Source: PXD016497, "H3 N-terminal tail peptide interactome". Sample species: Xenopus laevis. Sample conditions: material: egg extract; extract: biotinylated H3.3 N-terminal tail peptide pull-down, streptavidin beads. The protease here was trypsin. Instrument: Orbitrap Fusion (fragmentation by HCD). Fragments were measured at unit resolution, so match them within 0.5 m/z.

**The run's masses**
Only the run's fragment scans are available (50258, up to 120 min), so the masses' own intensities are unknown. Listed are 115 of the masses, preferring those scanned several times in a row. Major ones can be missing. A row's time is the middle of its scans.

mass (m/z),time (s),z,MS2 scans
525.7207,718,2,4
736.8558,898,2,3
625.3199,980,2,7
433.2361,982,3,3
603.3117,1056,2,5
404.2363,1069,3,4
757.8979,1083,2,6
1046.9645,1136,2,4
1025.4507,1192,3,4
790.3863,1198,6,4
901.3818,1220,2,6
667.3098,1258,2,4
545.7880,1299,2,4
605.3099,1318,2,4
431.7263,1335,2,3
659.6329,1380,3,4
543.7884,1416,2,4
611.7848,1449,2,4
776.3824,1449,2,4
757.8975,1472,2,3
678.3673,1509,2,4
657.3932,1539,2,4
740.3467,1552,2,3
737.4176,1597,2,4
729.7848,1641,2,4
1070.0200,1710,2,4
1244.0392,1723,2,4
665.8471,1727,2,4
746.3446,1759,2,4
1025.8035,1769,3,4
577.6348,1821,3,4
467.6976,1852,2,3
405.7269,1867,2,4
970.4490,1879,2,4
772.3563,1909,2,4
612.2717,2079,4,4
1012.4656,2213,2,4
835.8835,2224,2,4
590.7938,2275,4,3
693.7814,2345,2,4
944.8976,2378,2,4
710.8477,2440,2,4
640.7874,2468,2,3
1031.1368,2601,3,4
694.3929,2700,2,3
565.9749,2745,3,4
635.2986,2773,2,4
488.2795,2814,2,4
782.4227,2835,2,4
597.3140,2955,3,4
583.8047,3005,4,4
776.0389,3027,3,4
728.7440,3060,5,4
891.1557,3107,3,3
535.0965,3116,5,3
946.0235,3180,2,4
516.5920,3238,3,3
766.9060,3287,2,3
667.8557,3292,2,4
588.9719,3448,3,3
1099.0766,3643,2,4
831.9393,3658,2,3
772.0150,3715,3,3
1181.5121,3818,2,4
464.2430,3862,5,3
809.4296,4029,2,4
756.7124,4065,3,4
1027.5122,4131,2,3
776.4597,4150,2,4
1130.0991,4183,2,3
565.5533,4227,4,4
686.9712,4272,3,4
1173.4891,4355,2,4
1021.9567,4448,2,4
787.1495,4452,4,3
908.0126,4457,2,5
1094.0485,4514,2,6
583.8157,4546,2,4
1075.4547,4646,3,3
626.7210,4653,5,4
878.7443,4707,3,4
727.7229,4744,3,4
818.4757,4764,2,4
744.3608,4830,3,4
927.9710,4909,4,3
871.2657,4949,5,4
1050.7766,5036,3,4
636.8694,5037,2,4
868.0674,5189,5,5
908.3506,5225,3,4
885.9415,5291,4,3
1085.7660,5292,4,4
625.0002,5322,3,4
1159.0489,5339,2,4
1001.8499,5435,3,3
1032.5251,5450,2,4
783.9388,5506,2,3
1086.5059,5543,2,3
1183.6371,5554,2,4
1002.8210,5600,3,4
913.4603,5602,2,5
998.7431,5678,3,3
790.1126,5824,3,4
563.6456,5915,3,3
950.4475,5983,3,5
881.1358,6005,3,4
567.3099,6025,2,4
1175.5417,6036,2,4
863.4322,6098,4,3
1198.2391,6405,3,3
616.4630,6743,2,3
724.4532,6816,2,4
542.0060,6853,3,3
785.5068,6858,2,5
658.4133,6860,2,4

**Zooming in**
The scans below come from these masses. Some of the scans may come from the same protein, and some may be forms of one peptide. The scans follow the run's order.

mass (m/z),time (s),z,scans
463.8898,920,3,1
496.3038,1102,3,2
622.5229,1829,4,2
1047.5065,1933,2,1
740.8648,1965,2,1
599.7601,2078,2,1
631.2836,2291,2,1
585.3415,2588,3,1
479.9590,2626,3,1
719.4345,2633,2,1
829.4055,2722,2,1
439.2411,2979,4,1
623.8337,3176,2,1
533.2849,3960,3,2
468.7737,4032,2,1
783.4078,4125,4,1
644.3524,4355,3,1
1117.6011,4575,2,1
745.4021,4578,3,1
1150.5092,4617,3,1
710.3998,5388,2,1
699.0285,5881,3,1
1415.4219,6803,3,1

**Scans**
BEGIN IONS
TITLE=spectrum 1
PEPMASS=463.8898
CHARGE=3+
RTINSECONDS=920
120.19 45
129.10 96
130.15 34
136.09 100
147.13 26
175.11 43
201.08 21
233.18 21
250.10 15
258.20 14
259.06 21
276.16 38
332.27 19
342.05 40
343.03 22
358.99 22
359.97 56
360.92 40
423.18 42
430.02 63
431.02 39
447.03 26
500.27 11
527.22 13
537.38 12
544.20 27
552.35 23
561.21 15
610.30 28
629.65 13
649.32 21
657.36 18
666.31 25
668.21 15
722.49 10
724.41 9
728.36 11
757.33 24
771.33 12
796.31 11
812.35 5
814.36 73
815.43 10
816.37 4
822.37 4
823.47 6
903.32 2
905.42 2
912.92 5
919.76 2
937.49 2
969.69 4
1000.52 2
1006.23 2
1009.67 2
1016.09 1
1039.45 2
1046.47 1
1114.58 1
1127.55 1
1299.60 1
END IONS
Leading candidate: KGNFNYNEFTR - 99%
Assigned peaks: [(136.09, "imm Y"), (120.19, "imm F"), (175.11, "y1"), (423.18, "y3"), (276.16, "y2"), (544.20, "b5-NH3"), (666.31, "y5"), (552.35, "y4"), (259.06, "y2-NH3"), (649.32, "y5-NH3"), (561.21, "b5"), (258.20, "y2-H2O"), (724.41, "b6"), (812.35, "y6-NH3"), (1114.58, "b9")]

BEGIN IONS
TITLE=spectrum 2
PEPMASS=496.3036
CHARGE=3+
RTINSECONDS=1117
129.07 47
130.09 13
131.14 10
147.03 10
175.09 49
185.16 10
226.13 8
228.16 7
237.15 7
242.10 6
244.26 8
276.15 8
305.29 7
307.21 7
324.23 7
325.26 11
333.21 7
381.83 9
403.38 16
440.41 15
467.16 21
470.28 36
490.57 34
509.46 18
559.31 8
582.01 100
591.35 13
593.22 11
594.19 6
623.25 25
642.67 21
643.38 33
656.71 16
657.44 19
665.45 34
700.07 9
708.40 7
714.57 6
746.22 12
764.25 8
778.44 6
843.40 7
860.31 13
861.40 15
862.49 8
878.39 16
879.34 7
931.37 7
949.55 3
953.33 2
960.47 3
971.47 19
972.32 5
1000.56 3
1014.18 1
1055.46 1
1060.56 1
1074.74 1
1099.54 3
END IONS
Leading candidate: APRPVSGPVRPVVR - 99%
Assigned peaks: [(582.01, "y11(2+)"), (175.09, "y1"), (470.28, "y4"), (665.45, "b7"), (490.57, "precursor-H2O(3+)"), (509.46, "b10(2+)"), (656.71, "b13(2+)"), (861.40, "b9"), (440.41, "y8(2+) or y12(3+)"), (591.35, "b6-NH3"), (325.26, "b3"), (381.83, "b8(2+)"), (862.49, "b9 M+1"), (324.23, "b7-H2O(2+)"), (333.21, "b7(2+)"), (843.40, "b9-H2O"), (307.21, "b3-H2O"), (949.55, "y9-NH3"), (1000.56, "b10-NH3")]

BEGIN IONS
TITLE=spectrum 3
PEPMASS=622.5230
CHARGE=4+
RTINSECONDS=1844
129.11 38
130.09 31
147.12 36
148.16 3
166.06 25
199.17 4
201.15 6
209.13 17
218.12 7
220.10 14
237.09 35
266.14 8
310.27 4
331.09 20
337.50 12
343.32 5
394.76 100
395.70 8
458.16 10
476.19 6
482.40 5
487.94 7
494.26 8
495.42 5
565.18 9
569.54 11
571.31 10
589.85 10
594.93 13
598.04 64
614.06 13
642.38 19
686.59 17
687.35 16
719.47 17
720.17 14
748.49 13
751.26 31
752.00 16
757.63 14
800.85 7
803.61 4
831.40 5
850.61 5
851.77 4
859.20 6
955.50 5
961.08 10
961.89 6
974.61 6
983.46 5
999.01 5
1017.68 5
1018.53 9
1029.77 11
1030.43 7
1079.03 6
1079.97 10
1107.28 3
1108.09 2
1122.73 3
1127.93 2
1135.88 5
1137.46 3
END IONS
Leading candidate: no confident match

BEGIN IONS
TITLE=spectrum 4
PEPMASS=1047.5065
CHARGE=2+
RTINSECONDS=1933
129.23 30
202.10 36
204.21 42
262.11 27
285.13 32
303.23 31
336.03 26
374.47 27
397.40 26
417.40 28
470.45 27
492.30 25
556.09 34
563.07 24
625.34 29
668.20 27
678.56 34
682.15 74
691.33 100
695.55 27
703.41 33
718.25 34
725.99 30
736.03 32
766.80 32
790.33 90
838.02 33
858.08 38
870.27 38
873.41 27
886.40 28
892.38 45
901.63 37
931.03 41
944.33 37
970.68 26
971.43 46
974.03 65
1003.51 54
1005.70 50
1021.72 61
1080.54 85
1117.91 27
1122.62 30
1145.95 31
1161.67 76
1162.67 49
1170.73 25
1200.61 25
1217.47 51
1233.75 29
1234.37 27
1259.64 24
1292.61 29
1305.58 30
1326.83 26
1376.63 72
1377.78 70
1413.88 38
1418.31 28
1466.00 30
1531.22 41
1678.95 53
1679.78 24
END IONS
Leading candidate: NSTISNTSQASNVVQTAESR - 99%
Assigned peaks: [(691.33, "y6"), (790.33, "y7"), (1161.67, "y11"), (1376.63, "y13"), (1377.78, "y13 M+1"), (1003.51, "y9"), (1678.95, "y16"), (1162.67, "y11 M+1"), (202.10, "b2"), (718.25, "b7"), (285.13, "b3-H2O"), (303.23, "b3"), (262.11, "y2"), (1679.78, "y16 M+1")]

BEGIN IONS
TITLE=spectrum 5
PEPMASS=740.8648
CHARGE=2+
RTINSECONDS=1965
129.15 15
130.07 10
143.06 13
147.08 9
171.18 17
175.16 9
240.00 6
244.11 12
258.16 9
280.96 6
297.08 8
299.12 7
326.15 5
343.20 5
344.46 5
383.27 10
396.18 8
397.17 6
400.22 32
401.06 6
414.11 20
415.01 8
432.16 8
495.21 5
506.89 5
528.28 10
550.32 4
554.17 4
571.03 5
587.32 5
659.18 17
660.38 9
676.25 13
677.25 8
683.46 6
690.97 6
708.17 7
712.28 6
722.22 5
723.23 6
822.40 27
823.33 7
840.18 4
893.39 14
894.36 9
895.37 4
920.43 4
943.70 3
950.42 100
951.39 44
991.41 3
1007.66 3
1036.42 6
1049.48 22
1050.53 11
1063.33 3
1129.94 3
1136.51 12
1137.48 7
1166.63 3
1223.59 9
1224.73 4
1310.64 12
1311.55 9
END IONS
Leading candidate: AVSSSVGAYMQPGAR - 99%
Assigned peaks: [(950.42, "y9"), (951.39, "y9 M+1"), (400.22, "y4"), (822.40, "y7 or b9"), (1049.48, "y10"), (414.11, "b5-H2O"), (659.18, "y6 or b8"), (171.18, "b2"), (893.39, "y8"), (143.06, "a2"), (1136.51, "y11"), (1310.64, "y13"), (1050.53, "y10 M+1"), (528.28, "y5"), (383.27, "y4-NH3"), (1311.55, "y13 M+1"), (1223.59, "y12"), (894.36, "y8 M+1"), (175.16, "y1"), (258.16, "b3"), (415.01, "b5-H2O M+1"), (432.16, "b5"), (1137.48, "y11 M+1"), (401.06, "y4 M+1"), (240.00, "b3-H2O"), (1224.73, "y12 M+1")]

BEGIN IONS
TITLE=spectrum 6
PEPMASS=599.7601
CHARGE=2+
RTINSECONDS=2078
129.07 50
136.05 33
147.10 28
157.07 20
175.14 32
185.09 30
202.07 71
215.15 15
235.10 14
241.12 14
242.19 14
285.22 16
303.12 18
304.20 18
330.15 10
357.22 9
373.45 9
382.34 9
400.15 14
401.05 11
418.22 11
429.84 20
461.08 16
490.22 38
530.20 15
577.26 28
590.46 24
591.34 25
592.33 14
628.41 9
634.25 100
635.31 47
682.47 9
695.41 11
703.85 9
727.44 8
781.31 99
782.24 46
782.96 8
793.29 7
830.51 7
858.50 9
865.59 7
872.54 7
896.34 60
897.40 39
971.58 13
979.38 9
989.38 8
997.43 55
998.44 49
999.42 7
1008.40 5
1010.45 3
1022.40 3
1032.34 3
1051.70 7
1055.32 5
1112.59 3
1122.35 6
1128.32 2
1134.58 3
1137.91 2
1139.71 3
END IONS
Leading candidate: SNTDFGSWER - 99%
Assigned peaks: [(634.25, "y5"), (781.31, "y6"), (202.07, "b2"), (896.34, "y7"), (997.43, "y8"), (635.31, "y5 M+1"), (782.24, "y6 M+1"), (897.40, "y7 M+1"), (490.22, "y3"), (175.14, "y1"), (185.09, "b2-NH3"), (577.26, "y4"), (157.07, "y1-H2O"), (304.20, "y2"), (303.12, "b3"), (285.22, "b3-H2O"), (400.15, "b4-H2O"), (418.22, "b4"), (979.38, "y8-H2O"), (382.34, "y6-H2O(2+)")]

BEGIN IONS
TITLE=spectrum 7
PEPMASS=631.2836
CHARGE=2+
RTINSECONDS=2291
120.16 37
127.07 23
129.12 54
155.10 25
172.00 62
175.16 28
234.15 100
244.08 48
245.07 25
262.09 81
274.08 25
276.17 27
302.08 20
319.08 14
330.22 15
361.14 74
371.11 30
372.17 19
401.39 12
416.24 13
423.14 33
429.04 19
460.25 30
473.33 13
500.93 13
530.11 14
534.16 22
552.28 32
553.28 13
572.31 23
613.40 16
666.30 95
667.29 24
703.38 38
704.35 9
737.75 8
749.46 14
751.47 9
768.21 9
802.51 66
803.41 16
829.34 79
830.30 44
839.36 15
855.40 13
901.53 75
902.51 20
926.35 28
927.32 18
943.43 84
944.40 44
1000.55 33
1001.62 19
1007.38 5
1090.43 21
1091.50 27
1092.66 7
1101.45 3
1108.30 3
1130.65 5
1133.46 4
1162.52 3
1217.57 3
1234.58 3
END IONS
Against scan 1, this peptide measures about 128.09 Da lighter. Shared peaks include scan 1's y1, y2, y3, y4 and y5.
Leading candidate: GNFNYNEFTR - 99%
Assigned peaks: [(666.30, "y5"), (943.43, "y7"), (829.34, "y6"), (172.00, "b2"), (830.30, "y6 M+1"), (944.40, "y7 M+1"), (120.16, "imm F"), (423.14, "y3"), (552.28, "y4"), (175.16, "y1"), (926.35, "y7-NH3"), (276.17, "y2"), (155.10, "b2-NH3"), (667.29, "y5 M+1"), (534.16, "y4-H2O"), (1090.43, "y8"), (302.08, "b3-NH3"), (927.32, "y7-NH3 M+1"), (839.36, "b7"), (319.08, "b3"), (416.24, "b4-NH3"), (553.28, "y4 M+1")]

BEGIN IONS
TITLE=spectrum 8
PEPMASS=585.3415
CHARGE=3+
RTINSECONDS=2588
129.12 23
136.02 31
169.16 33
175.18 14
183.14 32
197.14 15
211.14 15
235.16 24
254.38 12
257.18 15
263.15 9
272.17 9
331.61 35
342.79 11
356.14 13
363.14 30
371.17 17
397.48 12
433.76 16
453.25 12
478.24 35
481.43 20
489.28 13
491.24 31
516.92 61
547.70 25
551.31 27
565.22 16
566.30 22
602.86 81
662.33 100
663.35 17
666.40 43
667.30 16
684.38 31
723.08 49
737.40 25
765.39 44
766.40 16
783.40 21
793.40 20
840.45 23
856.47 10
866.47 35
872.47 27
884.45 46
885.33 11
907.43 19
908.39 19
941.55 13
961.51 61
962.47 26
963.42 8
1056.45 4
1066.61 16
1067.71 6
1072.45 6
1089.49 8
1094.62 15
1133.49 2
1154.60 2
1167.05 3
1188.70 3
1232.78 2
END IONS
Leading candidate: IPVGAQVQPVVSAHVPR - 99%
Assigned peaks: [(961.51, "y9"), (723.08, "y14(2+)"), (765.39, "y7"), (666.40, "y6"), (183.14, "a2"), (872.47, "b9-H2O"), (962.47, "y9 M+1"), (547.70, "y16(3+)"), (566.30, "b6"), (793.40, "b8"), (481.43, "y9(2+)"), (371.17, "y3"), (667.30, "y6 M+1"), (766.40, "y7 M+1"), (211.14, "b2"), (175.18, "y1"), (397.48, "b8(2+)"), (272.17, "y2"), (1089.49, "y10"), (1072.45, "y10-NH3"), (1188.70, "y11")]

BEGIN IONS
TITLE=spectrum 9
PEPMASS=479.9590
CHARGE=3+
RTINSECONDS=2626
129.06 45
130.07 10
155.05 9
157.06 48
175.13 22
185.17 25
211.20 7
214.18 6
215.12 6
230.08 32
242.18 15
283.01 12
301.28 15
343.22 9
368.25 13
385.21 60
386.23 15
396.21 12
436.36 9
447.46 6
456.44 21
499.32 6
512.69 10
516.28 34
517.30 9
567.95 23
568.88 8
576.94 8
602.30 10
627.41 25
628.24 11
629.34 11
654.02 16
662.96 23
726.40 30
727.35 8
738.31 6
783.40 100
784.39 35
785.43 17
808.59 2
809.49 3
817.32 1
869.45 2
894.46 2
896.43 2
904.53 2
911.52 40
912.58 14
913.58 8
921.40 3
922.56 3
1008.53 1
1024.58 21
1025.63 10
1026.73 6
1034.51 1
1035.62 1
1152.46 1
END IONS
Leading candidate: LATQLKGPIMPIR - 99%
Assigned peaks: [(783.40, "y7"), (385.21, "y3"), (157.06, "a2 or y1-H2O"), (911.52, "y8"), (784.39, "y7 M+1"), (516.28, "y4"), (726.40, "y6"), (627.41, "y11(2+)"), (185.17, "b2"), (662.96, "y12(2+)"), (175.13, "y1"), (456.44, "y8(2+)"), (1024.58, "y9"), (654.02, "y12-H2O(2+)"), (912.58, "y8 M+1"), (368.25, "y3-NH3"), (396.21, "b4-H2O or b8-H2O(2+)"), (629.34, "y5"), (512.69, "y9(2+)"), (1025.63, "y9 M+1"), (517.30, "y4 M+1"), (576.94, "y10(2+)"), (727.35, "y6 M+1"), (447.46, "y8-H2O(2+)"), (922.56, "b9"), (809.49, "b8")]

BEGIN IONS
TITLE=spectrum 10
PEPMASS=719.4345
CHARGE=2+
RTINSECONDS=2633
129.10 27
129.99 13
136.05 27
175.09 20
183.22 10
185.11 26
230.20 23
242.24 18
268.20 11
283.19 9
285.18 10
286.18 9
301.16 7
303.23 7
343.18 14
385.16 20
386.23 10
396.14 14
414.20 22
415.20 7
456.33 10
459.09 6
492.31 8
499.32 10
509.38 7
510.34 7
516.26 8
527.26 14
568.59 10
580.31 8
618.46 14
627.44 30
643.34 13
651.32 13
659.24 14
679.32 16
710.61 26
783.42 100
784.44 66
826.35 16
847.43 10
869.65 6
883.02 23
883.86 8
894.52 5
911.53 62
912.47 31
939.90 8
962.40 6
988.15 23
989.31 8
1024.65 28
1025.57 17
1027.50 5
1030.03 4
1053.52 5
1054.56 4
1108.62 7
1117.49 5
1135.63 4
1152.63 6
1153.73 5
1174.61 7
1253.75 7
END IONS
Same neutral mass as scan 9, at another charge and at about the same time. Recurring here: scan 9's y1, y3, y4, y7, y8, y8(2+), y9 and y11(2+).
Leading candidate: LATQLKGPIMPIR - 99%
Assigned peaks: [(783.42, "y7"), (784.44, "y7 M+1"), (911.53, "y8"), (912.47, "y8 M+1"), (627.44, "y11(2+)"), (1024.65, "y9"), (710.61, "precursor-H2O(2+)"), (185.11, "b2"), (414.20, "b4"), (175.09, "y1"), (385.16, "y3"), (1025.57, "y9 M+1"), (527.26, "b5"), (396.14, "b4-H2O"), (618.46, "y11-H2O(2+)"), (268.20, "b3-H2O"), (456.33, "y8(2+)"), (499.32, "a5"), (286.18, "b3"), (516.26, "y4"), (1253.75, "y11"), (415.20, "b4 M+1"), (509.38, "b5-H2O"), (1152.63, "y10"), (1153.73, "y10 M+1"), (1053.52, "b10"), (1135.63, "y10-NH3"), (1054.56, "b10 M+1")]

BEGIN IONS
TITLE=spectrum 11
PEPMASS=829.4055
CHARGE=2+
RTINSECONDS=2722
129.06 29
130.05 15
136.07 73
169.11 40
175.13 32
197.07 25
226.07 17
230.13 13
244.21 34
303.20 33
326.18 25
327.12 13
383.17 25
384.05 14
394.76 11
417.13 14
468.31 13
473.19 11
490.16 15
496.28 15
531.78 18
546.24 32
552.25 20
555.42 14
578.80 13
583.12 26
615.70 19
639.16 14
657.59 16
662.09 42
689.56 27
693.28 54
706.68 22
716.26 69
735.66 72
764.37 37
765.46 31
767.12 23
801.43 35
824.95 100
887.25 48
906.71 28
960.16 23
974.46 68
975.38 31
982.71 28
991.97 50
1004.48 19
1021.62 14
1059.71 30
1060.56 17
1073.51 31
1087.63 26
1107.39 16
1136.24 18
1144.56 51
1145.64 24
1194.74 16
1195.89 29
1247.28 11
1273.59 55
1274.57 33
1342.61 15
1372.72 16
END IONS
Leading candidate: TSPVEGLSGNPSDLER - 99%
Assigned peaks: [(735.66, "y14(2+)"), (716.26, "y6"), (974.46, "y9"), (1273.59, "y12"), (1144.56, "y11"), (887.25, "y8"), (1274.57, "y12 M+1"), (175.13, "y1"), (975.38, "y9 M+1"), (1087.63, "y10"), (1145.64, "y11 M+1"), (1372.72, "y13"), (496.28, "b5-H2O"), (417.13, "y3")]

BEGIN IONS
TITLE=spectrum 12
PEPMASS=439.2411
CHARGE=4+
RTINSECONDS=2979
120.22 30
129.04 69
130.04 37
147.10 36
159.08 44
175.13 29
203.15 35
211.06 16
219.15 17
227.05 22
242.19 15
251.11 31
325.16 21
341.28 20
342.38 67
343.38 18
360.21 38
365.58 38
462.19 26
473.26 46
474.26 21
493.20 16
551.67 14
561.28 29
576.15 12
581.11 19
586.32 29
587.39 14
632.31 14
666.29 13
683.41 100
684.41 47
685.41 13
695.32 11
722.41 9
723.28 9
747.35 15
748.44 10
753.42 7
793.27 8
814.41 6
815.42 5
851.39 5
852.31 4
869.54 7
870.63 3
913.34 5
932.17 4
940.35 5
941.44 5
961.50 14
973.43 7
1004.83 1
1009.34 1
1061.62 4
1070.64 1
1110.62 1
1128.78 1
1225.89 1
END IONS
Leading candidate: AEEHNIVFMPLIGKR - 99%
Assigned peaks: [(683.41, "y6"), (342.38, "y6(2+)"), (684.41, "y6 M+1"), (473.26, "y4"), (360.21, "y3"), (120.22, "imm F"), (175.13, "y1"), (586.32, "y5"), (462.19, "b8-NH3(2+) or b8-H2O(2+)"), (581.11, "b5"), (632.31, "b11-H2O(2+)"), (961.50, "y8"), (666.29, "a6 or y6-NH3"), (793.27, "b7"), (814.41, "y7"), (940.35, "b8")]

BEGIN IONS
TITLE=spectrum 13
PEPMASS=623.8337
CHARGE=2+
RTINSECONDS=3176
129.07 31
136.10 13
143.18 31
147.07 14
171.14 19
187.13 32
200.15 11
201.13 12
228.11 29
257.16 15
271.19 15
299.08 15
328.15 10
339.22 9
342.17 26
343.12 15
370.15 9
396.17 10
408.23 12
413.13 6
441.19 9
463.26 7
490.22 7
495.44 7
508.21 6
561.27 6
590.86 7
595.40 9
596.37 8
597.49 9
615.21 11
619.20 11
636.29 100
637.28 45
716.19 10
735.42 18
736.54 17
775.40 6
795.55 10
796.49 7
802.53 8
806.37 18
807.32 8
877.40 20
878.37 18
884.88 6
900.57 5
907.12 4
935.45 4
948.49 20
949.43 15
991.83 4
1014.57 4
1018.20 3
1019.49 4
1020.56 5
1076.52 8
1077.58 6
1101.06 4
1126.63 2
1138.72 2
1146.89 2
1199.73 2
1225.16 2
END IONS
Leading candidate: GIGAAAAVPMNFK - 99%
Assigned peaks: [(636.29, "y5"), (637.28, "y5 M+1"), (129.07, "y1-H2O"), (143.18, "a2"), (228.11, "b3"), (342.17, "a5"), (877.40, "y8"), (948.49, "y9"), (171.14, "b2"), (735.42, "y6"), (806.37, "y7"), (271.19, "a4"), (299.08, "b4"), (147.07, "y1"), (408.23, "y3"), (619.20, "y5-NH3"), (200.15, "a3"), (441.19, "b6"), (595.40, "y12(2+)"), (370.15, "b5"), (807.32, "y7 M+1"), (1076.52, "y11"), (413.13, "a6"), (1077.58, "y11 M+1"), (1019.49, "y10"), (935.45, "b11-H2O")]

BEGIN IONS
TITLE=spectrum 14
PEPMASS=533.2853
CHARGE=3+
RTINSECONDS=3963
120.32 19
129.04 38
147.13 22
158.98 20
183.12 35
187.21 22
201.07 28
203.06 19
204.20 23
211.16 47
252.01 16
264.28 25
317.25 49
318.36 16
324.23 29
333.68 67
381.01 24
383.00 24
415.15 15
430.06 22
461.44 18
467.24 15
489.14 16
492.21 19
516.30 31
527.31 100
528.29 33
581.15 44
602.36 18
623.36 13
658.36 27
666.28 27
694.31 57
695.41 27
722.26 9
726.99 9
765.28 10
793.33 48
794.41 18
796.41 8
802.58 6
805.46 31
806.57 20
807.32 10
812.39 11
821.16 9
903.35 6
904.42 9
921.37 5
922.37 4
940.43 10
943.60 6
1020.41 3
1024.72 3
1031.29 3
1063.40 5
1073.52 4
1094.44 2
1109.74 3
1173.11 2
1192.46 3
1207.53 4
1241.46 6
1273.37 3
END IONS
Against scan 12, this peptide measures about 156.10 Da lighter. Shared peaks include that scan's b5, b7 and b8. Shifted by that mass, divided by the ion's charge: scan 12's y3 to 204.20 (y2 here), y4 to 317.25 (y3 here), y6 to 527.31 (y5 here), y6(2+) to 264.28 (y5(2+) here), y7 to 658.36 (y6 here).
Leading candidate: AEEHNIVFMPLIGK - 99%
Assigned peaks: [(527.31, "y5"), (694.31, "b6"), (317.25, "y3"), (793.33, "b7"), (581.15, "b5"), (129.04, "y1-H2O"), (183.12, "b2-H2O"), (528.29, "y5 M+1"), (805.46, "y7"), (201.07, "b2"), (658.36, "y6"), (666.28, "a6"), (695.41, "b6 M+1"), (264.28, "y5(2+)"), (204.20, "y2"), (147.13, "y1"), (806.57, "y7 M+1"), (794.41, "b7 M+1"), (467.24, "b4"), (940.43, "b8"), (904.42, "y8")]

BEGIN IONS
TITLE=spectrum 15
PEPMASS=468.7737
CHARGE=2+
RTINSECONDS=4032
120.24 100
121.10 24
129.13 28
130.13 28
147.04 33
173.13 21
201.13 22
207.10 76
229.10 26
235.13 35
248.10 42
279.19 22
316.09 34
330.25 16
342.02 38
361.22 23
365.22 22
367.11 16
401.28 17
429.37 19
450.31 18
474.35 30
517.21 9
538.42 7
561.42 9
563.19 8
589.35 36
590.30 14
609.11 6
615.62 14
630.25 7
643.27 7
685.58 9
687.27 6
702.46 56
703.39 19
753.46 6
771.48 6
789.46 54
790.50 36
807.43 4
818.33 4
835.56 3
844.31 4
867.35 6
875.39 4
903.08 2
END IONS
Leading candidate: FSIDLLTK - 99%
Assigned peaks: [(207.10, "a2"), (702.46, "y6"), (789.46, "y7"), (248.10, "y2"), (589.35, "y5"), (235.13, "b2"), (147.04, "y1"), (474.35, "y4"), (130.13, "y1-NH3"), (129.13, "y1-H2O"), (361.22, "y3"), (703.39, "y6 M+1"), (330.25, "b3-H2O"), (590.30, "y5 M+1"), (771.48, "y7-H2O")]

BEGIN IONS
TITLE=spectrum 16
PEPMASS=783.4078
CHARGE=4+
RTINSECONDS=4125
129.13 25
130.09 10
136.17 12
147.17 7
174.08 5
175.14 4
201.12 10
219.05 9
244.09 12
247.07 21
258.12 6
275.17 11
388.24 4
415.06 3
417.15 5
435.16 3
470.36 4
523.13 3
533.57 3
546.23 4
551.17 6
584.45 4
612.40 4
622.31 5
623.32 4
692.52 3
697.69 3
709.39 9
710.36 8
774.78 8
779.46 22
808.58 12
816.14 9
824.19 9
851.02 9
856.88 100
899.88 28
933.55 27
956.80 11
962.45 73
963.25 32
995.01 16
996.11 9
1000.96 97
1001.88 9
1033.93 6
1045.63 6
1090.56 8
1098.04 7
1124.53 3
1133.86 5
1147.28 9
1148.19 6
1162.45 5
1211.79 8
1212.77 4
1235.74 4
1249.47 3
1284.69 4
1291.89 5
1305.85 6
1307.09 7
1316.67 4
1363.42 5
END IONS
Leading candidate: unidentified

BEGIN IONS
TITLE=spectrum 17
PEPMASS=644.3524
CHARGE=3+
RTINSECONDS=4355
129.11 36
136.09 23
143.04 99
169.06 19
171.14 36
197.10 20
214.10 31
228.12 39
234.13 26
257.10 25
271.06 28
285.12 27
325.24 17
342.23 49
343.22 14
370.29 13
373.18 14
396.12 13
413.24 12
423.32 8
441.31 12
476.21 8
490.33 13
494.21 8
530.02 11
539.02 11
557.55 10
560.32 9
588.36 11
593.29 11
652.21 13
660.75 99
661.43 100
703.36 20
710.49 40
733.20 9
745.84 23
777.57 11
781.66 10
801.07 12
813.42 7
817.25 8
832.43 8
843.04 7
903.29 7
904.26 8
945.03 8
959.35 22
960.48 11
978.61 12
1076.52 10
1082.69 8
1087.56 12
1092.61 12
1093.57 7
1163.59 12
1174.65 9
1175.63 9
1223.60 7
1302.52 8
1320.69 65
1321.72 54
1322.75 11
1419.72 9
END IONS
Compared with scan 13, the neutral mass is about 684.38 Da heavier. Shared peaks include scan 13's b2, b3, b5 and b6. Shifted by that mass: that scan's y3 to 1092.61 (y9 here), y5 to 1320.69 (y11 here), y6 to 1419.72 (y12 here).
Leading candidate: GIGAAAAVPMNFKDLIQSK - 99%
Assigned peaks: [(660.75, "y11(2+)"), (143.04, "a2"), (1320.69, "y11"), (1321.72, "y11 M+1"), (342.23, "a5"), (710.49, "y12(2+)"), (228.12, "b3"), (129.11, "y1-H2O"), (171.14, "b2"), (234.13, "y2"), (745.84, "y13(2+)"), (703.36, "y6"), (370.29, "b5"), (1092.61, "y9"), (413.24, "a6"), (441.31, "b6"), (978.61, "y8"), (588.36, "y5"), (593.29, "b8-H2O"), (781.66, "y14(2+)"), (1419.72, "y12"), (423.32, "b6-H2O"), (494.21, "b7-H2O"), (817.25, "y15(2+)"), (813.42, "y7-H2O"), (1223.60, "y10"), (1093.57, "y9 M+1")]

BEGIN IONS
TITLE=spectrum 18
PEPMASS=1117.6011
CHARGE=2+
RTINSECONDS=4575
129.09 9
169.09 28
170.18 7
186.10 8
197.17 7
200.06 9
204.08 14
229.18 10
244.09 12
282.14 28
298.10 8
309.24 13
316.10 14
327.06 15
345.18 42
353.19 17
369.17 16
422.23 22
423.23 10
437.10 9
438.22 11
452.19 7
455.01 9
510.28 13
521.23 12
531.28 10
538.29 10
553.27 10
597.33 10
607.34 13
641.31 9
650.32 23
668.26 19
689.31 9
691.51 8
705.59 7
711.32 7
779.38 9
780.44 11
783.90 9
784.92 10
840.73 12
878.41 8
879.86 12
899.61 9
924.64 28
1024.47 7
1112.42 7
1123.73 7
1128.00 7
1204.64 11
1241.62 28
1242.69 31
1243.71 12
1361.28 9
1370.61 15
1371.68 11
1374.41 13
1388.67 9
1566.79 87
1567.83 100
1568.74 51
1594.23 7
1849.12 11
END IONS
Leading candidate: VESAPALPVEPIENVSASVPTK - 90%
Assigned peaks: [(1567.83, "y15 M+1"), (1566.79, "y15"), (345.18, "y3"), (1241.62, "y12"), (924.64, "y18(2+)"), (650.32, "b7-H2O"), (668.26, "b7"), (369.17, "b4-H2O"), (1370.61, "y13"), (327.06, "y3-H2O"), (316.10, "b3"), (840.73, "y16(2+)"), (1371.68, "y13 M+1"), (531.28, "y5"), (229.18, "b2"), (129.09, "y1-H2O"), (783.90, "y15(2+)"), (689.31, "y7"), (298.10, "b3-H2O")]

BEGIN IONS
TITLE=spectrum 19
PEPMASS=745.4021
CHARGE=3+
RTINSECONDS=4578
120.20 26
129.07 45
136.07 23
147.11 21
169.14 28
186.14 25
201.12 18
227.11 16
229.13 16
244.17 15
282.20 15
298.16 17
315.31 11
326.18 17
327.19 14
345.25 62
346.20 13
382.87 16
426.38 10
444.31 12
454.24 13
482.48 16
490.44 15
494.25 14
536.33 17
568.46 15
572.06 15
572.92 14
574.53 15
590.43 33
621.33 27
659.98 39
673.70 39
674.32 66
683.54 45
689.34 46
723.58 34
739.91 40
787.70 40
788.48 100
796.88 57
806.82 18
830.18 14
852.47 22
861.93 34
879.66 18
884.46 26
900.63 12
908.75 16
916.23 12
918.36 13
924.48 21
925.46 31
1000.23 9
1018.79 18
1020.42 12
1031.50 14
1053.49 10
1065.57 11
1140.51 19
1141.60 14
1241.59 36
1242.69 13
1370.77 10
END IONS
Same neutral mass as scan 18, in a different charge state and at about the same time. The peaks in common include that scan's b2, y3, y7, y12, y13 and y18(2+).
Leading candidate: VESAPALPVEPIENVSASVPTK - 99%
Assigned peaks: [(788.48, "y8"), (345.25, "y3"), (689.34, "y7"), (129.07, "y1-H2O"), (1241.59, "y12"), (723.58, "b14(2+)"), (621.33, "y12(2+)"), (884.46, "y9-H2O"), (852.47, "b17(2+)"), (147.11, "y1"), (924.48, "y18(2+)"), (201.12, "a2"), (298.16, "b3-H2O"), (229.13, "b2"), (1031.50, "y10"), (1242.69, "y12 M+1"), (444.31, "y4"), (1370.77, "y13")]

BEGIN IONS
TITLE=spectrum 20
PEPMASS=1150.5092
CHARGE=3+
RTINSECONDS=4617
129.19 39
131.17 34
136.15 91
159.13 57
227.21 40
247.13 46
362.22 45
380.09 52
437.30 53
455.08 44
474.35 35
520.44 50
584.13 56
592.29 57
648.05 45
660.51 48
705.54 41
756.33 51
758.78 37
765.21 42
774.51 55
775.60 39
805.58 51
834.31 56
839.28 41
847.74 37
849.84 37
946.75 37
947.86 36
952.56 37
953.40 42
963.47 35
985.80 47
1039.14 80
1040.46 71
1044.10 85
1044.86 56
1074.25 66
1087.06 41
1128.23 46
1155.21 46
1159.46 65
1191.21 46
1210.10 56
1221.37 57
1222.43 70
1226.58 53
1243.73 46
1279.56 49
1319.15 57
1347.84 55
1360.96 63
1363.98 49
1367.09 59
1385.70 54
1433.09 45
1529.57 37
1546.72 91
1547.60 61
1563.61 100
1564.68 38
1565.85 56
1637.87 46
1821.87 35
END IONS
Leading candidate: YFYVHEISGESQWEFPEVEEEEGGAASQSK via the M+1 peak - 90%
Assigned peaks: [(136.15, "imm Y"), (1546.72, "y15"), (1547.60, "y15 M+1"), (1221.37, "y12"), (159.13, "imm W"), (834.31, "y9"), (520.44, "b8(2+) or y5"), (1243.73, "b20(2+)"), (362.22, "y3"), (648.05, "y7"), (839.28, "b6"), (847.74, "y16(2+)"), (963.47, "y10")]

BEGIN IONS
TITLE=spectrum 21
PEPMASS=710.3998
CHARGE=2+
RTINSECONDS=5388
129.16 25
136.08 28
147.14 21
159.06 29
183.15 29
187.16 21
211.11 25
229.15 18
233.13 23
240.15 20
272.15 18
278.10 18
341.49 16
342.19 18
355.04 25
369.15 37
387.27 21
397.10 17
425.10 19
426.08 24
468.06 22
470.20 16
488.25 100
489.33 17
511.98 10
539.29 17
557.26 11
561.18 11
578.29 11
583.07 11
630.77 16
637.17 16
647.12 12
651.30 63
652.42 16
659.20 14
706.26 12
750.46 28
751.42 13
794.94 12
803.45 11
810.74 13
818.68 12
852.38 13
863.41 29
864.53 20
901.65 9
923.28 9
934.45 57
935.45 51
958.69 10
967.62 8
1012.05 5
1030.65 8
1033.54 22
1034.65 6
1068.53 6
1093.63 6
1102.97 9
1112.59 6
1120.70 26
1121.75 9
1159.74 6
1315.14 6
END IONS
Leading candidate: ADLSVAIVYPLMK - 99%
Assigned peaks: [(488.25, "y4"), (651.30, "y5"), (934.45, "y8"), (369.15, "b4-H2O"), (863.41, "y7"), (159.06, "a2"), (750.46, "y6"), (136.08, "imm Y"), (1120.70, "y10"), (129.16, "y1-H2O"), (468.06, "y8(2+) or b5-H2O"), (1033.54, "y9"), (187.16, "b2"), (147.14, "y1"), (387.27, "b4"), (864.53, "y7 M+1"), (278.10, "y2"), (272.15, "a3"), (489.33, "y4 M+1"), (539.29, "b6-H2O"), (470.20, "y4-H2O"), (557.26, "b6"), (1121.75, "y10 M+1"), (1034.65, "y9 M+1")]

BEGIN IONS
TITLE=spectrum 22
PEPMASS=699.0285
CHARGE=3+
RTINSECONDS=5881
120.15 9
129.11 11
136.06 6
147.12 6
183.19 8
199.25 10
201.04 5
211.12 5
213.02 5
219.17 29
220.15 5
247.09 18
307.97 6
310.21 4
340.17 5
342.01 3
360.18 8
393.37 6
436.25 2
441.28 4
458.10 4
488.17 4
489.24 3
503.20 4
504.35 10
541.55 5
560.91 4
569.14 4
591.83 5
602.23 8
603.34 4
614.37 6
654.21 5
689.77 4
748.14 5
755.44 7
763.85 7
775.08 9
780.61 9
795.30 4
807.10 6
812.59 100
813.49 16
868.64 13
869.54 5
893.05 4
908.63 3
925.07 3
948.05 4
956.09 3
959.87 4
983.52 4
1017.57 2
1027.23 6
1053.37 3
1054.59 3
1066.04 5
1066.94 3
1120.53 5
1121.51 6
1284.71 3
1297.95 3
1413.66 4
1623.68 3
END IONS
Leading candidate: FVILPIEYHDIWQMYK - 99%
Assigned peaks: [(812.59, "b7"), (219.17, "a2"), (247.09, "b2"), (813.49, "b7 M+1"), (868.64, "y13(2+) or y6"), (129.11, "y1-H2O"), (120.15, "imm F"), (360.18, "b3"), (755.44, "y5"), (136.06, "imm Y"), (614.37, "b10(2+)"), (147.12, "y1"), (1120.53, "y8"), (441.28, "y3"), (983.52, "y7"), (310.21, "y2"), (569.14, "y4"), (560.91, "y8(2+)"), (925.07, "y14(2+)")]

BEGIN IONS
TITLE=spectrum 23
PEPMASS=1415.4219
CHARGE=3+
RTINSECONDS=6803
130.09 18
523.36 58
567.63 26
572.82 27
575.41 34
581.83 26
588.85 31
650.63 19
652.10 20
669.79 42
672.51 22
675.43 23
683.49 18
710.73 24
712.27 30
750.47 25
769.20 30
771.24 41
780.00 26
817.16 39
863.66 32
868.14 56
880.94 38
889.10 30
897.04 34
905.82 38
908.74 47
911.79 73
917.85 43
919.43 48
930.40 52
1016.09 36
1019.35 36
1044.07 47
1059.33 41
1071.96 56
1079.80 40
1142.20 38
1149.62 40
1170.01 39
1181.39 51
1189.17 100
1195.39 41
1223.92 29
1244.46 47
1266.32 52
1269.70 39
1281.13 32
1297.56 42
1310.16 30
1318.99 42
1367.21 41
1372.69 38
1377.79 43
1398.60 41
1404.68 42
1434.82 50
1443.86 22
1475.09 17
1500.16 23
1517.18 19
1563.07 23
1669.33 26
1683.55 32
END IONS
Leading candidate: no peptide assigned

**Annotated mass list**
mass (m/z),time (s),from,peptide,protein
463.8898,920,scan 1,KGNFNYNEFTR,myl12b.L
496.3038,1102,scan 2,APRPVSGPVRPVVR,rpl13.S
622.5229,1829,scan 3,unknown,-
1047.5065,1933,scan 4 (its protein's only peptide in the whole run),NSTISNTSQASNVVQTAESR,trmt1l.S (rests on one peptide)
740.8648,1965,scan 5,AVSSSVGAYMQPGAR,tfip11
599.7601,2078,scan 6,SNTDFGSWER,tfip11
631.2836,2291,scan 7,GNFNYNEFTR,myl12b.L
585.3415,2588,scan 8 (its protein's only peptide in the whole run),IPVGAQVQPVVSAHVPR,Starch-binding domain-containing protein 1 (A0A974E027) (rests on one peptide)
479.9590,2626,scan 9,LATQLKGPIMPIR,rpl13.S
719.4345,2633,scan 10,LATQLKGPIMPIR,rpl13.S
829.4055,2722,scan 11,TSPVEGLSGNPSDLER,a variant or close relative of atp2b1.S
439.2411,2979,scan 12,AEEHNIVFMPLIGKR,tfip11
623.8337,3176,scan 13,GIGAAAAVPMNFK,tfip11
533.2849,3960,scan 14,AEEHNIVFMPLIGK,tfip11
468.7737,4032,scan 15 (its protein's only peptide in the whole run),FSIDLLTK,calcoco2.S (rests on one peptide)
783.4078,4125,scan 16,unknown,-
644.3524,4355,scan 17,GIGAAAAVPMNFKDLIQSK,tfip11
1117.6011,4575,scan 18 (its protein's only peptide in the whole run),VESAPALPVEPIENVSASVPTK,fnbp4.L (rests on one peptide)
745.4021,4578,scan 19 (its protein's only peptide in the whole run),VESAPALPVEPIENVSASVPTK,fnbp4.L (rests on one peptide)
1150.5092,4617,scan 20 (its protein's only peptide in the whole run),YFYVHEISGESQWEFPEVEEEEGGAASQSK via the M+1 peak,fnbp4.L (rests on one peptide)
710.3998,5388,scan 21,ADLSVAIVYPLMK,tfip11
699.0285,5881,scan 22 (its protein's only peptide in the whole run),FVILPIEYHDIWQMYK,rrm2.L (rests on one peptide)
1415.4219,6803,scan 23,unknown,-

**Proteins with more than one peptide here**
- Scans 1 and 7: 2 peptides of Cytoplasmic myosin II regulatory light chain (myl12b.L, Q91625). These scans cover residues 151-161 of its 172 residues.
- Scans 2, 9 and 10: 2 peptides of 60S ribosomal protein L13 (rpl13.S, Q6DJN5). These scans cover residues 47-60 and 146-158 of its 211 residues.
- Scans 5, 6, 12, 13, 14, 17 and 21: 7 peptides of Tuftelin-interacting protein 11 (tfip11, Q66J74). These scans cover residues 134-143, 410-422, 702-716 and 749-782 of its 824 residues.
- Scans 18, 19 and 20: 2 peptides of WW domain-containing protein (fnbp4.L, A0A974D1I9). These scans cover residues 556-585 and 591-612 of its 915 residues.